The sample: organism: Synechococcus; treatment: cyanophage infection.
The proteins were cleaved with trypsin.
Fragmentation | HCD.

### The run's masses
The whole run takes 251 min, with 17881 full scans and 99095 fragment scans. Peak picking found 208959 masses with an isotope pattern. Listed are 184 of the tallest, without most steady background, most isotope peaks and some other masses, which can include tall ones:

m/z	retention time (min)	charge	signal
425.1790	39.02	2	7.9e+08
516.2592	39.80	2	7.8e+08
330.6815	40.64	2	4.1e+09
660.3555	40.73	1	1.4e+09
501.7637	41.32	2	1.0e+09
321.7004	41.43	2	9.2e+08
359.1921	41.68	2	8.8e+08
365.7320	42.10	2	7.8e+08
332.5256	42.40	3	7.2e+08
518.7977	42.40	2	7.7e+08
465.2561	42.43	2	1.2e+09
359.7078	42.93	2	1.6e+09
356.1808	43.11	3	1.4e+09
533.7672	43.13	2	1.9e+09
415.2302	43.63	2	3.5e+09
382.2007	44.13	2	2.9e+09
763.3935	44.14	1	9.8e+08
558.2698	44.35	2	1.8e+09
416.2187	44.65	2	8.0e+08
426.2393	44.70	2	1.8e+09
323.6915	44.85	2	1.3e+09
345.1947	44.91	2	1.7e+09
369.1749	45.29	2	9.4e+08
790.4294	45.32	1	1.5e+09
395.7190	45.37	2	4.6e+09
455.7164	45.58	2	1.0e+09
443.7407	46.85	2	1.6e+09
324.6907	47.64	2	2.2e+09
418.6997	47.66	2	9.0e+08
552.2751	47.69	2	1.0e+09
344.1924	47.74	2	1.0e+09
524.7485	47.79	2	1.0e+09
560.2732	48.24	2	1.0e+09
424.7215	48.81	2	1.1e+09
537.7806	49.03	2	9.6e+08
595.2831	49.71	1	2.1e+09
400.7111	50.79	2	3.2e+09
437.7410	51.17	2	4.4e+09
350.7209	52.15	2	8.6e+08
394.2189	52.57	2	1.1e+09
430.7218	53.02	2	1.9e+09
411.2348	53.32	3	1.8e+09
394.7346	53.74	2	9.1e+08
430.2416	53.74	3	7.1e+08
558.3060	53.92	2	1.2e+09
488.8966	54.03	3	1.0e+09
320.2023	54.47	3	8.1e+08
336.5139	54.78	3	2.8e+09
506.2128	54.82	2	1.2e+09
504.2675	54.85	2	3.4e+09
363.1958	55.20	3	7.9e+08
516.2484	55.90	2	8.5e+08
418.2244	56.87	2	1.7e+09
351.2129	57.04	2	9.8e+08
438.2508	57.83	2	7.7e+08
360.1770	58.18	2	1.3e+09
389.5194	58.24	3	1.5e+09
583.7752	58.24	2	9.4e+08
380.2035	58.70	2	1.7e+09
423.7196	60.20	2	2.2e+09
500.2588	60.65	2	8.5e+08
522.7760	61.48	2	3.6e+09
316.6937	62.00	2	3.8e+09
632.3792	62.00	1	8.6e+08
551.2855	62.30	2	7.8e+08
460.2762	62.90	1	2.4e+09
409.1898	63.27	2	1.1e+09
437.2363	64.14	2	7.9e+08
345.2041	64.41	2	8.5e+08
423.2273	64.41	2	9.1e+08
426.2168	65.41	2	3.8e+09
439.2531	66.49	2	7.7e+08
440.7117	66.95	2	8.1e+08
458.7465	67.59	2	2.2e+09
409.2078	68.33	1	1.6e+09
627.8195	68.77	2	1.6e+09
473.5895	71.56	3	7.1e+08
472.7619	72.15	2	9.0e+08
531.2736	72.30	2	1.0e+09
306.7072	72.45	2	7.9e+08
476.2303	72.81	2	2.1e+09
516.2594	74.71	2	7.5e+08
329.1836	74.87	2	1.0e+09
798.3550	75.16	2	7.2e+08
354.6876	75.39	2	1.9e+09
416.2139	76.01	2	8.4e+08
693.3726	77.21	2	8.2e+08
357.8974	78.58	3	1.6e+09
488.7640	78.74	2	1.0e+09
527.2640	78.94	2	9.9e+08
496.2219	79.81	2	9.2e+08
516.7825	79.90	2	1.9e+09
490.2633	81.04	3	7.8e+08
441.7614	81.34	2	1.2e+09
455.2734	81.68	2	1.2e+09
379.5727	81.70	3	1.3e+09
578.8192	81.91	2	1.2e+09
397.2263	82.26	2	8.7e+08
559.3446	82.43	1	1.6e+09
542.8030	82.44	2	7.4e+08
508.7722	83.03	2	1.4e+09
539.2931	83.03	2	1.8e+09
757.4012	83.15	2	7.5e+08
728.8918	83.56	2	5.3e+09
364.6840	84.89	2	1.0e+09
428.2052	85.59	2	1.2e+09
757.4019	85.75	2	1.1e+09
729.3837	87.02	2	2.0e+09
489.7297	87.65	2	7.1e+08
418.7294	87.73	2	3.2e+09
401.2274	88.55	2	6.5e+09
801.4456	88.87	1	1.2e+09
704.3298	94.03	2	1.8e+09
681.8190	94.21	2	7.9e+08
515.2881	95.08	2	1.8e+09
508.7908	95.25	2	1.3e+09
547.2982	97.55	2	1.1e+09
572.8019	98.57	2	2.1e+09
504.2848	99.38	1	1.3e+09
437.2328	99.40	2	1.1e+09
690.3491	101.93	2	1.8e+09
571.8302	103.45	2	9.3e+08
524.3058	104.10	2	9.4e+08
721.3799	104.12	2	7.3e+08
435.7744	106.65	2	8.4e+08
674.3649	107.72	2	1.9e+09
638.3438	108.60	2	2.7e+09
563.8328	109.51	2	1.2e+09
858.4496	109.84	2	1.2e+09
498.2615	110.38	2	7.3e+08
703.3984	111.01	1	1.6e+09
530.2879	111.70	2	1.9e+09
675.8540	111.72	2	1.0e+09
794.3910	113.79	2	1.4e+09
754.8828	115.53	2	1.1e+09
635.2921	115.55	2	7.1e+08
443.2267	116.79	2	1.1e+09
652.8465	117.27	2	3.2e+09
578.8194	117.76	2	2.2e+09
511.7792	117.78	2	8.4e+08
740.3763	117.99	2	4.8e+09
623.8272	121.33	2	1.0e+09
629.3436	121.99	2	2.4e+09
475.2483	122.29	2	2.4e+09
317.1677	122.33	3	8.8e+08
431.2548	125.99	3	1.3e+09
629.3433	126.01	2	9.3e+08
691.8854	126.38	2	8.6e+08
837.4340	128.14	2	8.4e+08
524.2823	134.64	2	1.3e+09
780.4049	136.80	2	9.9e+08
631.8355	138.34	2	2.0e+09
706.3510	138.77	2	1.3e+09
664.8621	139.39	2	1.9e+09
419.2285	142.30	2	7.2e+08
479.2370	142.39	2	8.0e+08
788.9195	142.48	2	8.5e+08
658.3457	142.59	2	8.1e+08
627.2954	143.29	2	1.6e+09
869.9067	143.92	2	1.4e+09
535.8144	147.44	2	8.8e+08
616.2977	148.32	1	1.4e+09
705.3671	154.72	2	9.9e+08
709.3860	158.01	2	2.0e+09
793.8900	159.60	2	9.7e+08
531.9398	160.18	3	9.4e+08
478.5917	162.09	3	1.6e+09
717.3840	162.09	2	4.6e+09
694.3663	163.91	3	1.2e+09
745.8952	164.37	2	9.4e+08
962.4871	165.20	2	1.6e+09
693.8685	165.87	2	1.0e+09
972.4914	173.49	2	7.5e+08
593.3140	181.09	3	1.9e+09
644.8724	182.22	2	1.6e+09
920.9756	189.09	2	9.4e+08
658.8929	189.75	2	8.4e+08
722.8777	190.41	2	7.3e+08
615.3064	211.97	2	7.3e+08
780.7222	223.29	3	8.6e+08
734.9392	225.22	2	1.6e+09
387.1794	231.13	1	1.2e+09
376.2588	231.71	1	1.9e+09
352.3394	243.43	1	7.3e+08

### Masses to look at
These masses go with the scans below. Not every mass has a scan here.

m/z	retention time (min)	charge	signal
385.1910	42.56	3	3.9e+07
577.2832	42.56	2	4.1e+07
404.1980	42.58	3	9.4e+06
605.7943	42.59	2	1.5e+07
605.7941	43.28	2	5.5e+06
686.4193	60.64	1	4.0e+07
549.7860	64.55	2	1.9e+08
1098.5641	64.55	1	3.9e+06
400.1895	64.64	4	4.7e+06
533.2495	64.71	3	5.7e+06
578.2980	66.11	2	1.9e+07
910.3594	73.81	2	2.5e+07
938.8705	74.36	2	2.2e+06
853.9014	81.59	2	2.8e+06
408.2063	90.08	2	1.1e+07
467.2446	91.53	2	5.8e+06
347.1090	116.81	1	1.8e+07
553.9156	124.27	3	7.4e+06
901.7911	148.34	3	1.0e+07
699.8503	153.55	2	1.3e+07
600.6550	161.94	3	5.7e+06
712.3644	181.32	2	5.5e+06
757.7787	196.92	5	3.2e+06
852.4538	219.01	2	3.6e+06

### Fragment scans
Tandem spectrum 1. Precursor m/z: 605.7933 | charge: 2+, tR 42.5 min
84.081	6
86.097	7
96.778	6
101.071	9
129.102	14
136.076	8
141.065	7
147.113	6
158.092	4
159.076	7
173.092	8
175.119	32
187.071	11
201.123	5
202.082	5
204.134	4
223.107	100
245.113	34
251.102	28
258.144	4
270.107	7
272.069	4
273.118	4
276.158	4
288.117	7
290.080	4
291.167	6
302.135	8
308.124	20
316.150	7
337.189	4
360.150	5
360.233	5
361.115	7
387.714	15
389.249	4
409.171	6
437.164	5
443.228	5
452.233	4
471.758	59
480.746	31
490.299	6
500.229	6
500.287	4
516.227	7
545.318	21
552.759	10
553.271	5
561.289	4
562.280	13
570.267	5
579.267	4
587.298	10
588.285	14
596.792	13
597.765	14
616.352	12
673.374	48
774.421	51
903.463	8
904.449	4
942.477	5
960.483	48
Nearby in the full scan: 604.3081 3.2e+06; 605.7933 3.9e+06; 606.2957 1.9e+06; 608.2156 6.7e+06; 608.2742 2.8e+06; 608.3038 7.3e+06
Assignments: 175.12 y1 | 360.23 y2 | 545.32 y4 | 616.35 y5 | 673.37 y6 | 337.19 y6²⁺ | 774.42 y7 | 387.71 y7²⁺ | 903.46 y8 | 452.23 y8²⁺ | 960.48 y9 | 480.75 y9²⁺ | 562.28 y10²⁺ | 251.10 b2 | 308.12 b3 | 437.16 b4 | 158.09 y1-NH3 | 443.23 y8-H2O²⁺ | 942.48 y9-H2O | 553.27 y10-H2O²⁺ | 223.11 a2 | 409.17 a4 | 596.79 prec-H2O²⁺ | 141.07 internal TG-H2O | 159.08 internal TG | 187.07 internal GE | 270.11 internal GET-H2O | 288.12 internal GET | 101.07 imm(Q) | 136.08 imm(Y)
Best candidate: SYGETGAGQK[Carbamidomethyl]R
Conf.: 90%

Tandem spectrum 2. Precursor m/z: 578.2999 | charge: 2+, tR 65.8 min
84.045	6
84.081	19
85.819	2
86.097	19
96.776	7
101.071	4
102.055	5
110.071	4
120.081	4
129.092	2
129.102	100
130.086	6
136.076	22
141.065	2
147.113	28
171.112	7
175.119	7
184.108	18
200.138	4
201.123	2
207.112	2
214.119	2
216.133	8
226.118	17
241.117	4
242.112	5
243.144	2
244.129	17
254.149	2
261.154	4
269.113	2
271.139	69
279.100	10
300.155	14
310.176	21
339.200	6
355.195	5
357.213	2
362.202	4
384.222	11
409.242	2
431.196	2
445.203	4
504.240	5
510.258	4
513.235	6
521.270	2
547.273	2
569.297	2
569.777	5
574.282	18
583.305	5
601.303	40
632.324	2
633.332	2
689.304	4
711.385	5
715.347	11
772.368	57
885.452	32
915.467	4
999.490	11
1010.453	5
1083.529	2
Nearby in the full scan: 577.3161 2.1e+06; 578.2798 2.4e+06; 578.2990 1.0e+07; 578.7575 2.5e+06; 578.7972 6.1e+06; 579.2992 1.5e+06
Assignments: 175.12 y1 | 601.30 y6 | 715.35 y7 | 772.37 y8 | 885.45 y9 | 999.49 y10 | 271.14 b2 | 384.22 b3 | 129.10 a1 | 243.14 a2 | 569.78 prec-NH3²⁺ | 171.11 internal IG | 242.11 internal PGS | 84.05 imm(Q-NH3) | 86.10 imm(L/I) | 101.07 imm(Q)
Best candidate: [Carbamidomethyl]-VNIGNPGSGQR
Conf.: 85%

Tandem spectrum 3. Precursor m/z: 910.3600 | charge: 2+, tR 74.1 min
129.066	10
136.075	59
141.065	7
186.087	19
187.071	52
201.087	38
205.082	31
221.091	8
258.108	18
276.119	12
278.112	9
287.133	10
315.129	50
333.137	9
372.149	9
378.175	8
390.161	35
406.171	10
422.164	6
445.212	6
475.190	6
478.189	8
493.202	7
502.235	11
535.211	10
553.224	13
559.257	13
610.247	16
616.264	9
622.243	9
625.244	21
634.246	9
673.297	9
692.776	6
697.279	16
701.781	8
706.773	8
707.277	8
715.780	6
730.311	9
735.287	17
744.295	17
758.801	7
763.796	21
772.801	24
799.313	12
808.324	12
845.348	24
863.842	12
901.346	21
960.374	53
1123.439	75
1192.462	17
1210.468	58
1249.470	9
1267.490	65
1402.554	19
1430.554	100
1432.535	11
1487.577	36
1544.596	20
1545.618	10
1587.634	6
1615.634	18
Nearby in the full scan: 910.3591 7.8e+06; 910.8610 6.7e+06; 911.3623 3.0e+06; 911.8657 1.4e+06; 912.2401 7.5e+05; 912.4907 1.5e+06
Assignments: 205.08 y2 | 276.12 y3 | 333.14 y4 | 390.16 y5 | 553.22 y6 | 610.25 y7 | 697.28 y8 | 445.21 b5 | 502.24 b6 | 559.26 b7 | 673.30 b9 | 845.35 b11 | 960.37 b12 | 1123.44 b13 | 1210.47 b14 | 1267.49 b15 | 634.25 b15²⁺ | 1430.55 b16 | 715.78 b16²⁺ | 1487.58 b17 | 744.30 b17²⁺ | 1544.60 b18 | 772.80 b18²⁺ | 1615.63 b19 | 808.32 b19²⁺ | 187.07 y2-H2O | 258.11 y3-H2O | 315.13 y4-H2O | 372.15 y5-H2O | 535.21 y6-H2O | 1192.46 b14-H2O | 1249.47 b15-H2O | 625.24 b15-H2O²⁺ | 706.77 b16-H2O²⁺ | 735.29 b17-H2O²⁺ | 763.80 b18-H2O²⁺ | 799.31 b19-H2O²⁺ | 863.84 b20-H2O²⁺ | 1402.55 a16 | 1587.63 a19 | 901.35 prec-H2O²⁺ | 129.07 internal GA | 186.09 internal GGA | 201.09 internal AE | 221.09 internal GY | 278.11 internal GYG | 136.08 imm(Y) | 707.28 b16-H2O²⁺ M+1
Best candidate: RGSSGGGGGGDDYSGYGGAEG
Conf.: 99%

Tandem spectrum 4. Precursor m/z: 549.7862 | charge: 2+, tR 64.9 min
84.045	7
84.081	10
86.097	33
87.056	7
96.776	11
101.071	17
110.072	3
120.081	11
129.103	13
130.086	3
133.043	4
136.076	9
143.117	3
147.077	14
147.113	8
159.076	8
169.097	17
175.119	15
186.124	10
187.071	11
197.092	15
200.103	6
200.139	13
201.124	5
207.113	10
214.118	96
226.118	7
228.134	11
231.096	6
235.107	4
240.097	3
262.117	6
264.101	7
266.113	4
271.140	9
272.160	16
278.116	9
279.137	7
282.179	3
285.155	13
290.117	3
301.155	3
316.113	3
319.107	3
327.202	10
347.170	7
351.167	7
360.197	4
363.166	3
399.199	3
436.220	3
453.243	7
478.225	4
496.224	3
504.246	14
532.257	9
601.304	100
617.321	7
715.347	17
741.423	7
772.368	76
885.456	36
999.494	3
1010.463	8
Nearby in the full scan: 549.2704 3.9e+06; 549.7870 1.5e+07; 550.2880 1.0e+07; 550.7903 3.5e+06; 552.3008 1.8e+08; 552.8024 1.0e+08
Compared with scan 2, this peptide measures about 57.03 Da lighter. The peaks in common include scan 2's y1, y6, y7, y8, y9 and y10. Moved by the same mass: scan 2's b2 to 214.12, b3 to 327.20.
Assignments: 175.12 y1 | 360.20 y3 | 601.30 y6 | 301.16 y6²⁺ | 715.35 y7 | 772.37 y8 | 885.46 y9 | 999.49 y10 | 214.12 b2 | 327.20 b3 | 197.09 b2-NH3 | 186.12 a2 | 200.14 internal NI-CO | 228.13 internal NI | 285.16 internal NIG | 399.20 internal NIGN | 84.05 imm(Q-NH3) | 86.10 imm(L/I) | 87.06 imm(N) | 101.07 imm(Q)
Best candidate: VNIGNPGSGQR
Conf.: 99%

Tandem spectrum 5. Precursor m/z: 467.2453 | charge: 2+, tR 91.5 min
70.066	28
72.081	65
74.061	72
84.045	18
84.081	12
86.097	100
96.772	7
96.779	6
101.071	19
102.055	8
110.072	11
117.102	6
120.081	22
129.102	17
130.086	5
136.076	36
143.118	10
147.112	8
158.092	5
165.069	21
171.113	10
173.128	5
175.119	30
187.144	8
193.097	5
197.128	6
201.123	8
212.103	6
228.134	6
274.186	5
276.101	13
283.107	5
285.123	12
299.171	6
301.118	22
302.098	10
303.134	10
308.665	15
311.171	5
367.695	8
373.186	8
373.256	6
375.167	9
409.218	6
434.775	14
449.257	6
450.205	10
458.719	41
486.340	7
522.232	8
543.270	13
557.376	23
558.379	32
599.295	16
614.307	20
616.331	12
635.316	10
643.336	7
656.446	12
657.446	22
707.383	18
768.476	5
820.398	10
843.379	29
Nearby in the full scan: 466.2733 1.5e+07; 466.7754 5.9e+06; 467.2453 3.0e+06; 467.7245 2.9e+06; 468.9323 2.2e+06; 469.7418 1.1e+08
Assignments: 175.12 y1 | 522.23 y4 | 635.32 y5 | 820.40 y7 | 171.11 b2 | 299.17 b3 | 158.09 y1-NH3 | 373.19 y6-H2O²⁺ | 143.12 a2 | 74.06 imm(T) | 84.05 imm(Q-NH3) | 86.10 imm(L/I) | 101.07 imm(Q)
Best candidate: LGQIDMTR
Conf.: 99%
Likely co-fragmented peptide: M[Oxidation]QVAIVVR [z=2] - 274.19 y2 | 276.10 b2 | 373.26 y3 | 375.17 b3 | 486.34 y4 | 557.38 y5 | 656.45 y6

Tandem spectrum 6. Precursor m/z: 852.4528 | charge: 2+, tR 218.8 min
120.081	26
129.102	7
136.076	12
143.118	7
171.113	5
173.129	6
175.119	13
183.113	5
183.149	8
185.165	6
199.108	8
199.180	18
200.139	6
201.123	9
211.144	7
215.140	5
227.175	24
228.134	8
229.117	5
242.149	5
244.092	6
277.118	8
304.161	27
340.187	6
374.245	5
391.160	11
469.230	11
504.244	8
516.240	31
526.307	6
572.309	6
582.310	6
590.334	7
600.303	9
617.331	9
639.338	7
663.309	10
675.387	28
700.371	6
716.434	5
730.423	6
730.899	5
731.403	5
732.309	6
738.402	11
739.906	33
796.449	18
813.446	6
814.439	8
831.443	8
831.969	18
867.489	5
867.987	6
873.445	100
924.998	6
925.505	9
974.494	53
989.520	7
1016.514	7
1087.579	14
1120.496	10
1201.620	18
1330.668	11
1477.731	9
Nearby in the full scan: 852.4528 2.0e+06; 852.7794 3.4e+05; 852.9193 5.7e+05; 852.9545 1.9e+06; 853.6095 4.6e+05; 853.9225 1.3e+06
Assignments: no ion series assigned
Best candidate: not identified

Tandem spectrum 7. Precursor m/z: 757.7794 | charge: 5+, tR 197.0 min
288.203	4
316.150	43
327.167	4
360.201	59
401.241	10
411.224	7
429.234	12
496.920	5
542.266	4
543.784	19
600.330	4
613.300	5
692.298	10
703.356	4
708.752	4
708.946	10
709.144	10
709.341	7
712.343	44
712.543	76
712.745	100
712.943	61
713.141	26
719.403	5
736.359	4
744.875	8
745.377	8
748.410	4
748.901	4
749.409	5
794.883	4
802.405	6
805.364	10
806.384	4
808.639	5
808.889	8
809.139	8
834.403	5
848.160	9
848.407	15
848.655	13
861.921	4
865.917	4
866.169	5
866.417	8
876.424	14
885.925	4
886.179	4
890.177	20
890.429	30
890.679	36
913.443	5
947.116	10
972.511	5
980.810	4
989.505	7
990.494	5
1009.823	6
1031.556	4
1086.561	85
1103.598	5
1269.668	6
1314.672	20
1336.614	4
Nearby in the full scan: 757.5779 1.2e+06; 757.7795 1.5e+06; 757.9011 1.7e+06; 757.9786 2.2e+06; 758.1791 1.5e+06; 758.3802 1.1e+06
Assignments: 719.40 y6 | 360.20 y6²⁺ | 744.88 y13²⁺ | 496.92 y13³⁺ | 990.49 y18²⁺ | 703.36 y19³⁺ | 980.81 y26³⁺ | 1009.82 y27³⁺ | 712.34 y33⁵⁺ | 736.36 y13-NH3²⁺ | 712.54 y33⁵⁺ M+1 | 712.75 y33⁵⁺ M+2 | 712.94 y33⁵⁺ M+3 | 745.38 y13²⁺ M+1
Best candidate: LIPAGTGFSGFEEELQKEAGPHPDILSEDPAGYRR with an M+1 precursor
Conf.: 60%

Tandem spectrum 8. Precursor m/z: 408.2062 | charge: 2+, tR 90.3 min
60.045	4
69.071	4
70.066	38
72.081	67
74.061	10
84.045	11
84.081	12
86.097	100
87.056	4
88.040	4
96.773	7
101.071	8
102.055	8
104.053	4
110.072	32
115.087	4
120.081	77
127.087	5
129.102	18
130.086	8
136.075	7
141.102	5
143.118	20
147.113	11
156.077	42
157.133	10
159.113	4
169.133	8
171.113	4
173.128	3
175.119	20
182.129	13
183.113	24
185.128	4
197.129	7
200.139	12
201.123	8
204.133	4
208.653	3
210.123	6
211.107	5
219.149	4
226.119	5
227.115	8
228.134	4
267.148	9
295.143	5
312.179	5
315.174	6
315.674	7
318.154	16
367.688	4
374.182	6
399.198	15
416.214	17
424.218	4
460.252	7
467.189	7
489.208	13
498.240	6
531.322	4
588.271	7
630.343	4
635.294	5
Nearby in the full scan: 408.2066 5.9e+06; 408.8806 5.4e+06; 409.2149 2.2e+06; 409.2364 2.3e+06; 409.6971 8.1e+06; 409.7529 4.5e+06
Assignments: 156.08 y1 | 227.12 y2 | 374.18 y3 | 489.21 y4 | 588.27 y5 | 228.13 b2 | 210.12 b2-H2O | 211.11 b2-NH3 | 424.22 b4-H2O | 101.07 a1 | 200.14 a2 | 399.20 prec-H2O²⁺ | 72.08 imm(V) | 84.05 imm(Q-NH3) | 88.04 imm(D) | 110.07 imm(H) | 120.08 imm(F)
Best candidate: QVVDFAH
Conf.: 75%

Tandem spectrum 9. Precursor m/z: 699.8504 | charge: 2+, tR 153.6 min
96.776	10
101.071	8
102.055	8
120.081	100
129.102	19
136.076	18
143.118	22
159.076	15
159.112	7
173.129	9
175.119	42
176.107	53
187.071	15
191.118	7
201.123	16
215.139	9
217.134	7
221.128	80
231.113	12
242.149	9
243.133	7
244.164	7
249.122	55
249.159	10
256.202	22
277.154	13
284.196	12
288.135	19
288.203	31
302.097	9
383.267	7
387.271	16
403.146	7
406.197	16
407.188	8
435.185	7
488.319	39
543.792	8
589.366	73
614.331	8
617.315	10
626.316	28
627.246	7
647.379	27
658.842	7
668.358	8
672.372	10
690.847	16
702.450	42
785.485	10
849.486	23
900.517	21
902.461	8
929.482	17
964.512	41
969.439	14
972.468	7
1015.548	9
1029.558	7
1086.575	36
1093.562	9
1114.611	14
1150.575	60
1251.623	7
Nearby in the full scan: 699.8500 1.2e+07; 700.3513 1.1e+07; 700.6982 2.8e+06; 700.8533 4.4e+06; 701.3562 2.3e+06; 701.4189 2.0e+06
Assignments: 175.12 y1 | 288.20 y2 | 387.27 y3 | 488.32 y4 | 589.37 y5 | 702.45 y6 | 849.49 y7 | 964.51 y8 | 1093.56 y9 | 1150.58 y10 | 1251.62 y11 | 626.32 y11²⁺ | 249.12 b2 | 435.19 b4 | 785.49 y7-CH4SO | 900.52 y8-CH4SO | 1029.56 y9-CH4SO | 1086.58 y10-CH4SO | 617.32 y11-H2O²⁺ | 231.11 b2-H2O | 288.14 b3-H2O | 221.13 a2 | 690.85 prec-H2O²⁺ | 159.08 internal TG | 173.13 internal TV-CO | 187.07 internal GE | 201.12 internal TV | 215.14 internal LT | 302.10 internal GED | 403.15 internal TGED | 102.06 imm(E) | 120.08 imm(F)
Best candidate: FTGEDM[Oxidation]LTTVLR
Conf.: 99%

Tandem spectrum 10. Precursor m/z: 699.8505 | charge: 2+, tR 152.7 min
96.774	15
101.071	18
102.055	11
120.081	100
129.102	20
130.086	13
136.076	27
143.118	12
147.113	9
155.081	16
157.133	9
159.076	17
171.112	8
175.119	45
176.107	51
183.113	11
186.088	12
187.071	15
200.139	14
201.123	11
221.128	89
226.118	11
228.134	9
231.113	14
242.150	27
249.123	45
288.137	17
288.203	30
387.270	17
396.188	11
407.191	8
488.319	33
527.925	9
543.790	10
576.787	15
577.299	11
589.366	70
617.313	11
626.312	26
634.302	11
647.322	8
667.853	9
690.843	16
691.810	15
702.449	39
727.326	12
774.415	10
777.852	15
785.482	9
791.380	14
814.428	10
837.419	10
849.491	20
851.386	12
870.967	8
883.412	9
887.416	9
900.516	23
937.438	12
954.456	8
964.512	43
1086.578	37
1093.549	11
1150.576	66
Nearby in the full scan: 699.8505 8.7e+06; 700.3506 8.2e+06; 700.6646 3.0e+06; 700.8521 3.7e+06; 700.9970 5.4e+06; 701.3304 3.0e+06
The same precursor as scan 9. Recurring here: that scan's y4, y5, y6, y7, y8, y9, y10 and y11²⁺.
Assignments: 175.12 y1 | 288.20 y2 | 387.27 y3 | 488.32 y4 | 589.37 y5 | 702.45 y6 | 849.49 y7 | 964.51 y8 | 1093.55 y9 | 1150.58 y10 | 626.31 y11²⁺ | 249.12 b2 | 785.48 y7-CH4SO | 900.52 y8-CH4SO | 1086.58 y10-CH4SO | 617.31 y11-H2O²⁺ | 231.11 b2-H2O | 288.14 b3-H2O | 221.13 a2 | 667.85 prec-CH4SO²⁺ | 690.84 prec-H2O²⁺ | 159.08 internal TG | 183.11 internal TV-H2O | 187.07 internal GE | 201.12 internal TV | 102.06 imm(E) | 120.08 imm(F)
Best candidate: FTGEDM[Oxidation]LTTVLR
Conf.: 99%

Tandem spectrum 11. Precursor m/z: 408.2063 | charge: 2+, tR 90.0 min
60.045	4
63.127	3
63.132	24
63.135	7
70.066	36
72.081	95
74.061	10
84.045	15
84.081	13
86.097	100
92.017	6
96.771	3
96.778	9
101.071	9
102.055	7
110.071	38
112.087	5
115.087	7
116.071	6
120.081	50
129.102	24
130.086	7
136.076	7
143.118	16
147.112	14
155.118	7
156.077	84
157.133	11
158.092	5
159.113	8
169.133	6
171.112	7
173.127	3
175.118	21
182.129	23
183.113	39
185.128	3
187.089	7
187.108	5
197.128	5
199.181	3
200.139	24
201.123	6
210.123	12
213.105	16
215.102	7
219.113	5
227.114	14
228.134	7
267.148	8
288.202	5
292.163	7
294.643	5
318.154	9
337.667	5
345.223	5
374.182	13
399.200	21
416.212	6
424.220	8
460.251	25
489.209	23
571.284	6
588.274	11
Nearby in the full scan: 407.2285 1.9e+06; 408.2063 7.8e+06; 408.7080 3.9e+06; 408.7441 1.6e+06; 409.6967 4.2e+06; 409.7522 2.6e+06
Assignments: 156.08 y1 | 227.11 y2 | 374.18 y3 | 489.21 y4 | 588.27 y5 | 294.64 y5²⁺ | 228.13 b2 | 210.12 b2-H2O | 424.22 b4-H2O | 571.28 b5-H2O | 101.07 a1 | 200.14 a2 | 399.20 prec-H2O²⁺ | 187.11 internal VD-CO | 215.10 internal VD | 219.11 internal FA | 72.08 imm(V) | 84.05 imm(Q-NH3) | 110.07 imm(H) | 120.08 imm(F)
Best candidate: QVVDFAH
Conf.: 95%

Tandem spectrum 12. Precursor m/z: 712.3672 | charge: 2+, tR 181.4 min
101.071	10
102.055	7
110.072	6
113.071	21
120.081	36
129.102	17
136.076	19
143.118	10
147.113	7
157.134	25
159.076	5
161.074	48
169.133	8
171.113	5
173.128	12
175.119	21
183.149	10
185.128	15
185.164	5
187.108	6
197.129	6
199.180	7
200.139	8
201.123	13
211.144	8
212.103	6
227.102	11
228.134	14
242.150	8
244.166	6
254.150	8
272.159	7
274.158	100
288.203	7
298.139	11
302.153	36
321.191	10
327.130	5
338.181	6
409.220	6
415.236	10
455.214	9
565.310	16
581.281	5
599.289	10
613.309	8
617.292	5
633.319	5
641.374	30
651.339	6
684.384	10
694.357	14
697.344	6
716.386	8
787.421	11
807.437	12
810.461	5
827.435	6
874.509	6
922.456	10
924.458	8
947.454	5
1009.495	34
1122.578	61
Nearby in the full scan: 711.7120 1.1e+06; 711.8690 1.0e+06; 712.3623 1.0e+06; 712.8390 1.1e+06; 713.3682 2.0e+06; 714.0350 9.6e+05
Assignments: 175.12 y1 | 338.18 y2 | 409.22 y3 | 565.31 y5 | 694.36 y6 | 807.44 y7 | 922.46 y8 | 1009.50 y9 | 1122.58 y10 | 302.15 b2 | 415.24 b3 | 617.29 b5 | 599.29 b5-H2O | 161.07 a1 | 274.16 a2 | 143.12 internal VA-CO | 171.11 internal VA | 173.13 internal LS-CO | 201.12 internal LS | 228.13 internal GVA | 102.06 imm(E) | 136.08 imm(Y)
Best candidate: [Carbamidomethyl]-MILSDLEGVAYR
Conf.: 60%
Alternative assignments: M[Carbamidomethyl]ILSDLEGVAYR [10%]
These differ only in where the modification sits.

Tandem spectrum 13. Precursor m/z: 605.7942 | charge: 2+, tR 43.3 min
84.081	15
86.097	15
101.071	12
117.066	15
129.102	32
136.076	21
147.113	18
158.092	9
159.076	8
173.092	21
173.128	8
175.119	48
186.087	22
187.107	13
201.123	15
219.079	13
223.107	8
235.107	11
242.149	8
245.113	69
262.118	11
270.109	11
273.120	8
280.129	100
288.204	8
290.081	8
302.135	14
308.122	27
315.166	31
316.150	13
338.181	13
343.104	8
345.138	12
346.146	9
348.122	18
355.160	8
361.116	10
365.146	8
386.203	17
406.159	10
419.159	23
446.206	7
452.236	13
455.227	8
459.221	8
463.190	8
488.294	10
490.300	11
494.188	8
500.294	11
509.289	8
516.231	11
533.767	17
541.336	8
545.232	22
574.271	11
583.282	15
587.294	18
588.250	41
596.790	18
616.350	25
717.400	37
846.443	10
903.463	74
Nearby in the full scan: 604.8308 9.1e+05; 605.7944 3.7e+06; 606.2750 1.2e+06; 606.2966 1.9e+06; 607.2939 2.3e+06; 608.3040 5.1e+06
Assignments: 175.12 y1 | 488.29 y4 | 616.35 y6 | 717.40 y7 | 846.44 y8 | 903.46 y9 | 452.24 y9²⁺ | 533.77 y10²⁺ | 308.12 b2 | 365.15 b3 | 494.19 b4 | 158.09 y1-NH3 | 117.07 a1 | 280.13 a2 | 596.79 prec-H2O²⁺ | 186.09 internal GAG | 345.14 internal GETG | 84.08 imm(K-NH3) | 101.07 imm(Q) | 136.08 imm(Y)
Best candidate: [Carbamidomethyl]-SYGETGAGQKR
Conf.: 80%

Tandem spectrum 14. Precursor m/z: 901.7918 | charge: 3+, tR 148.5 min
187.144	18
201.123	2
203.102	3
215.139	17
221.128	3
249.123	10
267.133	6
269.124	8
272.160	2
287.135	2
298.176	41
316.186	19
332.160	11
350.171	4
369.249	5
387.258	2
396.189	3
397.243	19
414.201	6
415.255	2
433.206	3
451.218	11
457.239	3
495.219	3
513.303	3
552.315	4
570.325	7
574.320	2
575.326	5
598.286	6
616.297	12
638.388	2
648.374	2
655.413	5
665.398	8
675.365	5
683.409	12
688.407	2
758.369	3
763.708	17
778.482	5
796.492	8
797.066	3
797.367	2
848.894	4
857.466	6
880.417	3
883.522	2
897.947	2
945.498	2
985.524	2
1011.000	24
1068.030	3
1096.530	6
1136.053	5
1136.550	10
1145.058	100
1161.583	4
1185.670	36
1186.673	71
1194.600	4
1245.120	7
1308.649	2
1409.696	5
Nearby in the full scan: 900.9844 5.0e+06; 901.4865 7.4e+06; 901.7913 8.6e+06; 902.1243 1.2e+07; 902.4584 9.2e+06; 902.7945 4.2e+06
Assignments: 575.33 y5 | 688.41 y6 | 945.50 y8 | 1161.58 y10 | 1308.65 y11 | 1409.70 y12 | 897.95 y16²⁺ | 1011.00 y18²⁺ | 1068.03 y19²⁺ | 1096.53 y20²⁺ | 1145.06 y21²⁺ | 1194.60 y22²⁺ | 1245.12 y23²⁺ | 215.14 b2 | 316.19 b3 | 415.26 b4 | 1136.05 y21-H2O²⁺ | 1136.55 y21-NH3²⁺ | 298.18 b3-H2O | 397.24 b4-H2O | 187.14 a2 | 387.26 a4 | 201.12 internal TV | 221.13 internal TF-CO | 249.12 internal TF | 269.12 internal PGN | 287.14 internal GTQ | 495.22 internal PGNPE
Best candidate: TLTVPGNPEGTQVTFSEQEINTGRK
Conf.: 99%

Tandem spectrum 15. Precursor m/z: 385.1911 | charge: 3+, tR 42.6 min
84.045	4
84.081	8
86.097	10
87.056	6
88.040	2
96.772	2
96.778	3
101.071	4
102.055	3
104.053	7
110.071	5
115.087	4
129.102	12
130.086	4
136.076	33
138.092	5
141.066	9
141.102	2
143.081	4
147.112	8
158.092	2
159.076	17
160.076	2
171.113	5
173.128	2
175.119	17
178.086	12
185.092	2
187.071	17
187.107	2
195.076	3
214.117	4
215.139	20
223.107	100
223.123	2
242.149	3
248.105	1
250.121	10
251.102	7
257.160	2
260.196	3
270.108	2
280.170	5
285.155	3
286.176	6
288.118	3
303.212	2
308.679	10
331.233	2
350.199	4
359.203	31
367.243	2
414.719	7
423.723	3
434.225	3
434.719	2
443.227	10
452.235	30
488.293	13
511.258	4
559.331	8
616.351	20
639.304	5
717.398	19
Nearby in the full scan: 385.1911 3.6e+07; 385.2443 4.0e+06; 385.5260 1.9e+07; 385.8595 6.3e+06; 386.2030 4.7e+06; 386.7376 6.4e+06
Against scan 1, the neutral mass is about 57.02 Da lighter. The peaks in common include scan 1's b2 and y1. Moved by the same mass, divided by the ion's charge: scan 1's y2 to 303.21, y4 to 488.29, y5 to 559.33, y6 to 616.35, y6²⁺ to 308.68.
Assignments: 175.12 y1 | 303.21 y2 | 488.29 y4 | 559.33 y5 | 280.17 y5²⁺ | 616.35 y6 | 308.68 y6²⁺ | 717.40 y7 | 359.20 y7²⁺ | 423.72 y8²⁺ | 452.24 y9²⁺ | 251.10 b2 | 158.09 y1-NH3 | 350.20 y7-H2O²⁺ | 414.72 y8-H2O²⁺ | 443.23 y9-H2O²⁺ | 223.11 a2 | 141.07 internal TG-H2O | 159.08 internal TG | 187.07 internal GE | 257.16 internal QK | 270.11 internal GET-H2O | 288.12 internal GET | 84.05 imm(E-H2O) | 84.08 imm(K-NH3) | 101.07 imm(Q) | 102.06 imm(E) | 136.08 imm(Y)
Best candidate: SYGETGAGQKR
Conf.: 99%

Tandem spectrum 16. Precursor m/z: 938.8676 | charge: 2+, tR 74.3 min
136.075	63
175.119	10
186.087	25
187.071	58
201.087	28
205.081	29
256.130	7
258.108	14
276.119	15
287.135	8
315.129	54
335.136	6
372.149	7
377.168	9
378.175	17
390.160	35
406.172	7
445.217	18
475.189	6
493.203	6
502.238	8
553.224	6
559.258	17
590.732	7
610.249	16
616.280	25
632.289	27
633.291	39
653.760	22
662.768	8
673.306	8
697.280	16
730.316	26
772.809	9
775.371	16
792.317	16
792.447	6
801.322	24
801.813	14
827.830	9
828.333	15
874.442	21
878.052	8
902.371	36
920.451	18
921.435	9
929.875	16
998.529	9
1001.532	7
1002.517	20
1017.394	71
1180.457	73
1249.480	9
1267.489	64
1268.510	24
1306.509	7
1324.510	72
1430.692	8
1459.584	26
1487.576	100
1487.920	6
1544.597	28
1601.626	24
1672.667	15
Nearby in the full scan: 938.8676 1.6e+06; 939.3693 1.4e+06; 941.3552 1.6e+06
Assignments: 205.08 y2 | 276.12 y3 | 390.16 y5 | 553.22 y6 | 610.25 y7 | 697.28 y8 | 445.22 b4 | 502.24 b5 | 559.26 b6 | 616.28 b7 | 673.31 b8 | 730.32 b9 | 902.37 b11 | 1017.39 b12 | 1180.46 b13 | 590.73 b13²⁺ | 1267.49 b14 | 1324.51 b15 | 662.77 b15²⁺ | 1487.58 b16 | 1544.60 b17 | 772.81 b17²⁺ | 1601.63 b18 | 801.32 b18²⁺ | 1672.67 b19 | 187.07 y2-H2O | 258.11 y3-H2O | 315.13 y4-H2O | 372.15 y5-H2O | 1249.48 b14-H2O | 1306.51 b15-H2O | 653.76 b15-H2O²⁺ | 792.32 b18-H2O²⁺ | 827.83 b19-H2O²⁺ | 828.33 b19-NH3²⁺ | 1459.58 a16 | 929.88 prec-H2O²⁺ | 186.09 internal GGA | 201.09 internal AE | 335.14 internal GYGG | 136.08 imm(Y)
Best candidate: [Carbamidomethyl]-RGSSGGGGGGDDYSGYGGAEG
Conf.: 45%
Alternative assignments: RGSSGGGGGGD[Carbamidomethyl]DYSGYGGAEG [15%]
These differ only in where the modification sits.

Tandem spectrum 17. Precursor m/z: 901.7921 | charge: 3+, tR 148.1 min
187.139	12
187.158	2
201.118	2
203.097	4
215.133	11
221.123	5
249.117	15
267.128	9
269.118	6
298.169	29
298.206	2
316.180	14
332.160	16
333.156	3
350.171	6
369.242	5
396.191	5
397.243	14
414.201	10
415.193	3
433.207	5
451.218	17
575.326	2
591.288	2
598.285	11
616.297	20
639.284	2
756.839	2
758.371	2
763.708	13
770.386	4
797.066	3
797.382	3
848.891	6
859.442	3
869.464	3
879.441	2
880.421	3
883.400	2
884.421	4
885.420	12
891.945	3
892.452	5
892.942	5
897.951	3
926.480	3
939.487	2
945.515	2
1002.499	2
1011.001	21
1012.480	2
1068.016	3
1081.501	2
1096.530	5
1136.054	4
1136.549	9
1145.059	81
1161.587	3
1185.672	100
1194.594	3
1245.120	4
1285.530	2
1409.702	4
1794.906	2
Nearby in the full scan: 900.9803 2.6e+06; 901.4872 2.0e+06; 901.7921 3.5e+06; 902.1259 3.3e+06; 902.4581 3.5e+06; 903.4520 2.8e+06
Same precursor as scan 14 and at about the same time. The peaks in common include scan 14's y12, y16²⁺, y18²⁺, y19²⁺, y20²⁺, y21²⁺, y22²⁺ and y23²⁺.
Assignments: 575.33 y5 | 945.52 y8 | 1161.59 y10 | 1409.70 y12 | 1794.91 y16 | 897.95 y16²⁺ | 1011.00 y18²⁺ | 1068.02 y19²⁺ | 1096.53 y20²⁺ | 1145.06 y21²⁺ | 1194.59 y22²⁺ | 1245.12 y23²⁺ | 1136.05 y21-H2O²⁺ | 1136.55 y21-NH3²⁺ | 397.24 b4-H2O
Best candidate: TLTVPGNPEGTQVTFSEQEINTGRK
Conf.: 90%

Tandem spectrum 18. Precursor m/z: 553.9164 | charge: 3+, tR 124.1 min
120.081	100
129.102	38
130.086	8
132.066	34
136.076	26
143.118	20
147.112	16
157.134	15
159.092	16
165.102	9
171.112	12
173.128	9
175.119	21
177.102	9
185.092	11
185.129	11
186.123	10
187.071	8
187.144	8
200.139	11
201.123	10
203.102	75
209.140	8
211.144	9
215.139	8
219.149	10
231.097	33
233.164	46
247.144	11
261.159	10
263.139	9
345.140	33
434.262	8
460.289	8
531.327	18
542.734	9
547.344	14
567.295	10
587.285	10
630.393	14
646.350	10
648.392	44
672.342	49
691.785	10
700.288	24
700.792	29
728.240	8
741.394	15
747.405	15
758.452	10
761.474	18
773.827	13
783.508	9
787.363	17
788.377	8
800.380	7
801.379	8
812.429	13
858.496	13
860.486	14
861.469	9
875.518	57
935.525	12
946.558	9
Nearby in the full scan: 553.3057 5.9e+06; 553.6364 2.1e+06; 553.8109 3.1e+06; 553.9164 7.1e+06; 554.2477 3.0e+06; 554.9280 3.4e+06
Assignments: 175.12 y1 | 672.34 y6 | 787.36 y7 | 542.73 y9²⁺ | 700.29 y11²⁺ | 773.83 y12²⁺ | 261.16 b2 | 691.79 y11-NH3²⁺ | 233.16 a2 | 120.08 imm(F) | 159.09 imm(W) | 700.79 y11²⁺ M+1
Best candidate: LFWEC[Carbamidomethyl]HDPTQGNR
Conf.: 99%

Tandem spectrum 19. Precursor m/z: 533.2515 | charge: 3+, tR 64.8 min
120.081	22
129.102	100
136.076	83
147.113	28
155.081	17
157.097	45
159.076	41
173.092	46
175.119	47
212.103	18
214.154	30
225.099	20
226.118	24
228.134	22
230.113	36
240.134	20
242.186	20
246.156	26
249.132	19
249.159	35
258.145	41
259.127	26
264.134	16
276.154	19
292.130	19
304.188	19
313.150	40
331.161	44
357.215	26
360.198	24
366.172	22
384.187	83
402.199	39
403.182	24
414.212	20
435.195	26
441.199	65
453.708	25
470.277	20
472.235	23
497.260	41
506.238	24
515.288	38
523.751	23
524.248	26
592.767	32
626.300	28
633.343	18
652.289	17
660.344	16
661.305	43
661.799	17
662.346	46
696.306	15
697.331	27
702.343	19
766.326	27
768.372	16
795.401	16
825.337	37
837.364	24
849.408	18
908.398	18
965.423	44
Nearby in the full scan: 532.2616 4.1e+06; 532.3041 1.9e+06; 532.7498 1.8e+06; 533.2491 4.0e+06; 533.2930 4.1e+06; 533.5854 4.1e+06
Assignments: 175.12 y1 | 246.16 y2 | 360.20 y3 | 497.26 y4 | 249.13 y4²⁺ | 626.30 y5 | 697.33 y6 | 768.37 y7 | 592.77 y11²⁺ | 441.20 y12³⁺ | 414.21 b3 | 652.29 y12-H2O²⁺ | 249.16 a2 | 136.08 imm(Y)
Best candidate: YLHSAEEAAEHNAR
Conf.: 99%

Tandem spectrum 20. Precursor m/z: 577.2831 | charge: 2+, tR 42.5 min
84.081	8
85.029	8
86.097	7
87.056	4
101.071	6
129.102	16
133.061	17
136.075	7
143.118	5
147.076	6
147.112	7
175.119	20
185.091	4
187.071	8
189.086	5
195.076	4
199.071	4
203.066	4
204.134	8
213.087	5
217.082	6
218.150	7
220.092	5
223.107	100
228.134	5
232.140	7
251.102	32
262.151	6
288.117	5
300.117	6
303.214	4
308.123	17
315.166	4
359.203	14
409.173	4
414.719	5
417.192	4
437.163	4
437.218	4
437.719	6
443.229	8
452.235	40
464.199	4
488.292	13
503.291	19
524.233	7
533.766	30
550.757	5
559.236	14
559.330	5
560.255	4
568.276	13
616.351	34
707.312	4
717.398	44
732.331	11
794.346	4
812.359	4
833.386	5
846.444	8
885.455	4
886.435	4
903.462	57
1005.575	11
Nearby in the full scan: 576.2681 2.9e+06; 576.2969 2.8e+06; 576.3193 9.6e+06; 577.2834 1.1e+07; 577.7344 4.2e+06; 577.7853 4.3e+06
The same neutral mass as scan 15, at another charge and at about the same time. Shared peaks include that scan's y1, y2, y4, y5, y6, y7, y7²⁺ and y9²⁺.
Assignments: 175.12 y1 | 303.21 y2 | 488.29 y4 | 559.33 y5 | 616.35 y6 | 717.40 y7 | 359.20 y7²⁺ | 846.44 y8 | 903.46 y9 | 452.24 y9²⁺ | 533.77 y10²⁺ | 251.10 b2 | 308.12 b3 | 437.16 b4 | 414.72 y8-H2O²⁺ | 885.46 y9-H2O | 886.44 y9-NH3 | 443.23 y9-H2O²⁺ | 223.11 a2 | 409.17 a4 | 568.28 prec-H2O²⁺ | 187.07 internal GE | 288.12 internal GET | 84.08 imm(K-NH3) | 101.07 imm(Q) | 136.08 imm(Y)
Best candidate: SYGETGAGQKR
Conf.: 99%

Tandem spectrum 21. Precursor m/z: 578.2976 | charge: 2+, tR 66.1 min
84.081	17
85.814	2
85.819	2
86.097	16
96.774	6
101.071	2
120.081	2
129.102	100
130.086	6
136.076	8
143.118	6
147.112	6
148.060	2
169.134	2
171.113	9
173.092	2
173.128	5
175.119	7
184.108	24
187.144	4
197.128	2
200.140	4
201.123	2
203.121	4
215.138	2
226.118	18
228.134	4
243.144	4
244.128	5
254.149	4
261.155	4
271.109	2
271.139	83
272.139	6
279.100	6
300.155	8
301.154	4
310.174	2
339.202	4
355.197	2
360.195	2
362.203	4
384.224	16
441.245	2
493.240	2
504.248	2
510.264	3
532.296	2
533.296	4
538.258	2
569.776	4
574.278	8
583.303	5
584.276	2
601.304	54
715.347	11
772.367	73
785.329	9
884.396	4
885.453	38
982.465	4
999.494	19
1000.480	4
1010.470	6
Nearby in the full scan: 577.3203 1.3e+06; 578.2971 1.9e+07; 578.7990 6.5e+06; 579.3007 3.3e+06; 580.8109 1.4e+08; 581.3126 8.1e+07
Same precursor as scan 2 and at about the same time. Recurring here: scan 2's b2, b3, y1, y6, y7, y8, y9 and y10.
Assignments: 175.12 y1 | 360.20 y3 | 504.25 y5 | 601.30 y6 | 301.15 y6²⁺ | 715.35 y7 | 772.37 y8 | 885.45 y9 | 999.49 y10 | 271.14 b2 | 384.22 b3 | 441.25 b4 | 584.28 y6-NH3 | 982.47 y10-NH3 | 538.26 b5-NH3 | 129.10 a1 | 243.14 a2 | 143.12 internal IG-CO | 171.11 internal IG | 200.14 internal NI-CO | 228.13 internal NI | 86.10 imm(L/I) | 101.07 imm(Q)
Best candidate: [Carbamidomethyl]-VNIGNPGSGQR
Conf.: 85%

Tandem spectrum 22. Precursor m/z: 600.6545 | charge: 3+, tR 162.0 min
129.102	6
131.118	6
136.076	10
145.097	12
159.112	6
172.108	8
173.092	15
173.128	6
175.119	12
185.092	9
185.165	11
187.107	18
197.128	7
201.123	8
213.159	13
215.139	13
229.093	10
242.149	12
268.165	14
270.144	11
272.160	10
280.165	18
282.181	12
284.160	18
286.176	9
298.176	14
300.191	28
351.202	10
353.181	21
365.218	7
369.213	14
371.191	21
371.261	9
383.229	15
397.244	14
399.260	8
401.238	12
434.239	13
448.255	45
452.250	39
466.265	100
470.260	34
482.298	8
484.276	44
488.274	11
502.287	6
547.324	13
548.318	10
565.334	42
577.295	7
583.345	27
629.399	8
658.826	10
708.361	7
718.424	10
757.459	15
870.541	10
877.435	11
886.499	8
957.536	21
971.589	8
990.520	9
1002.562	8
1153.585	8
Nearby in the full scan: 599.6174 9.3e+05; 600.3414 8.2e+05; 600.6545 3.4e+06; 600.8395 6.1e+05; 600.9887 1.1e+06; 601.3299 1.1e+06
Assignments: 175.12 y1 | 877.44 y8 | 990.52 y9 | 577.30 y10²⁺ | 658.83 y11²⁺ | 708.36 y12²⁺ | 173.09 b2 | 272.16 b3 | 1153.59 b10 | 145.10 a2 | 136.08 imm(Y)
Best candidate: TAVIVYYLDDSAVSKR
Conf.: 90%

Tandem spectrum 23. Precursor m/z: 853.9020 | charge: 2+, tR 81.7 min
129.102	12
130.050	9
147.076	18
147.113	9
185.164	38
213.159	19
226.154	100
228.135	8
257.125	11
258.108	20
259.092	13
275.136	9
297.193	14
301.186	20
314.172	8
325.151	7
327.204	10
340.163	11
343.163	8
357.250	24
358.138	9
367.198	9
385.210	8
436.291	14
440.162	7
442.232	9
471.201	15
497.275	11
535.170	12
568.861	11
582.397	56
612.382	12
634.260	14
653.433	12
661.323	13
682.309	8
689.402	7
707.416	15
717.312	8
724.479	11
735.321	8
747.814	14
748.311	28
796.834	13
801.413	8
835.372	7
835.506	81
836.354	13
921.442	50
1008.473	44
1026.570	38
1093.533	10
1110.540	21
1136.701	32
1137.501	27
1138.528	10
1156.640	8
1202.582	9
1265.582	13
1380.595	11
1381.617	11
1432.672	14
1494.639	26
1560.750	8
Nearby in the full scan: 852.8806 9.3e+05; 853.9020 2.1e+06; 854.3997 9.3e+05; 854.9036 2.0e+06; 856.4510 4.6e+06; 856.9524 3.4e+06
Assignments: 147.08 y1 | 275.14 y2 | 661.32 y5 | 921.44 y7 | 1008.47 y8 | 1137.50 y9 | 1265.58 y10 | 1380.60 y11 | 1494.64 y12 | 747.81 y12²⁺ | 213.16 b2 | 327.20 b3 | 442.23 b4 | 1202.58 b10 | 1432.67 b12 | 1560.75 b13 | 130.05 y1-NH3 | 257.13 y2-H2O | 258.11 y2-NH3 | 682.31 b6-NH3 | 185.16 a2 | 343.16 internal IND | 358.14 internal NDQ
Best candidate: VINDQESPYRTEQQ
Conf.: 99%

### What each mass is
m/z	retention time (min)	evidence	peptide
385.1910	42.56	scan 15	SYGETGAGQKR
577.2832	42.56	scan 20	SYGETGAGQKR
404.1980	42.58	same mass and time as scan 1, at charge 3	SYGETGAGQK[Carbamidomethyl]R
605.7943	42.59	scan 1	SYGETGAGQK[Carbamidomethyl]R
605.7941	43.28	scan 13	[Carbamidomethyl]-SYGETGAGQKR (uncertain)
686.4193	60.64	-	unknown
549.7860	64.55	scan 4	VNIGNPGSGQR
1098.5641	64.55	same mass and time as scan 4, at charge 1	VNIGNPGSGQR
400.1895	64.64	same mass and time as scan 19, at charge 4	YLHSAEEAAEHNAR
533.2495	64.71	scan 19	YLHSAEEAAEHNAR
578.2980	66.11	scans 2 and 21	[Carbamidomethyl]-VNIGNPGSGQR
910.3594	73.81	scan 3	RGSSGGGGGGDDYSGYGGAEG
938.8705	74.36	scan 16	[Carbamidomethyl]-RGSSGGGGGGDDYSGYGGAEG (only a guess)
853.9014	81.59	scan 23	VINDQESPYRTEQQ
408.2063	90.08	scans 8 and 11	QVVDFAH
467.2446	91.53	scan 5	LGQIDMTR
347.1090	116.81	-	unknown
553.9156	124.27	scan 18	LFWEC[Carbamidomethyl]HDPTQGNR
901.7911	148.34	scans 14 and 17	TLTVPGNPEGTQVTFSEQEINTGRK
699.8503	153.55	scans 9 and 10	FTGEDM[Oxidation]LTTVLR
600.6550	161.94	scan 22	TAVIVYYLDDSAVSKR
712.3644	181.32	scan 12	[Carbamidomethyl]-MILSDLEGVAYR (uncertain)
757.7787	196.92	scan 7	LIPAGTGFSGFEEELQKEAGPHPDILSEDPAGYRR with an M+1 precursor (uncertain)
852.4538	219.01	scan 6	unknown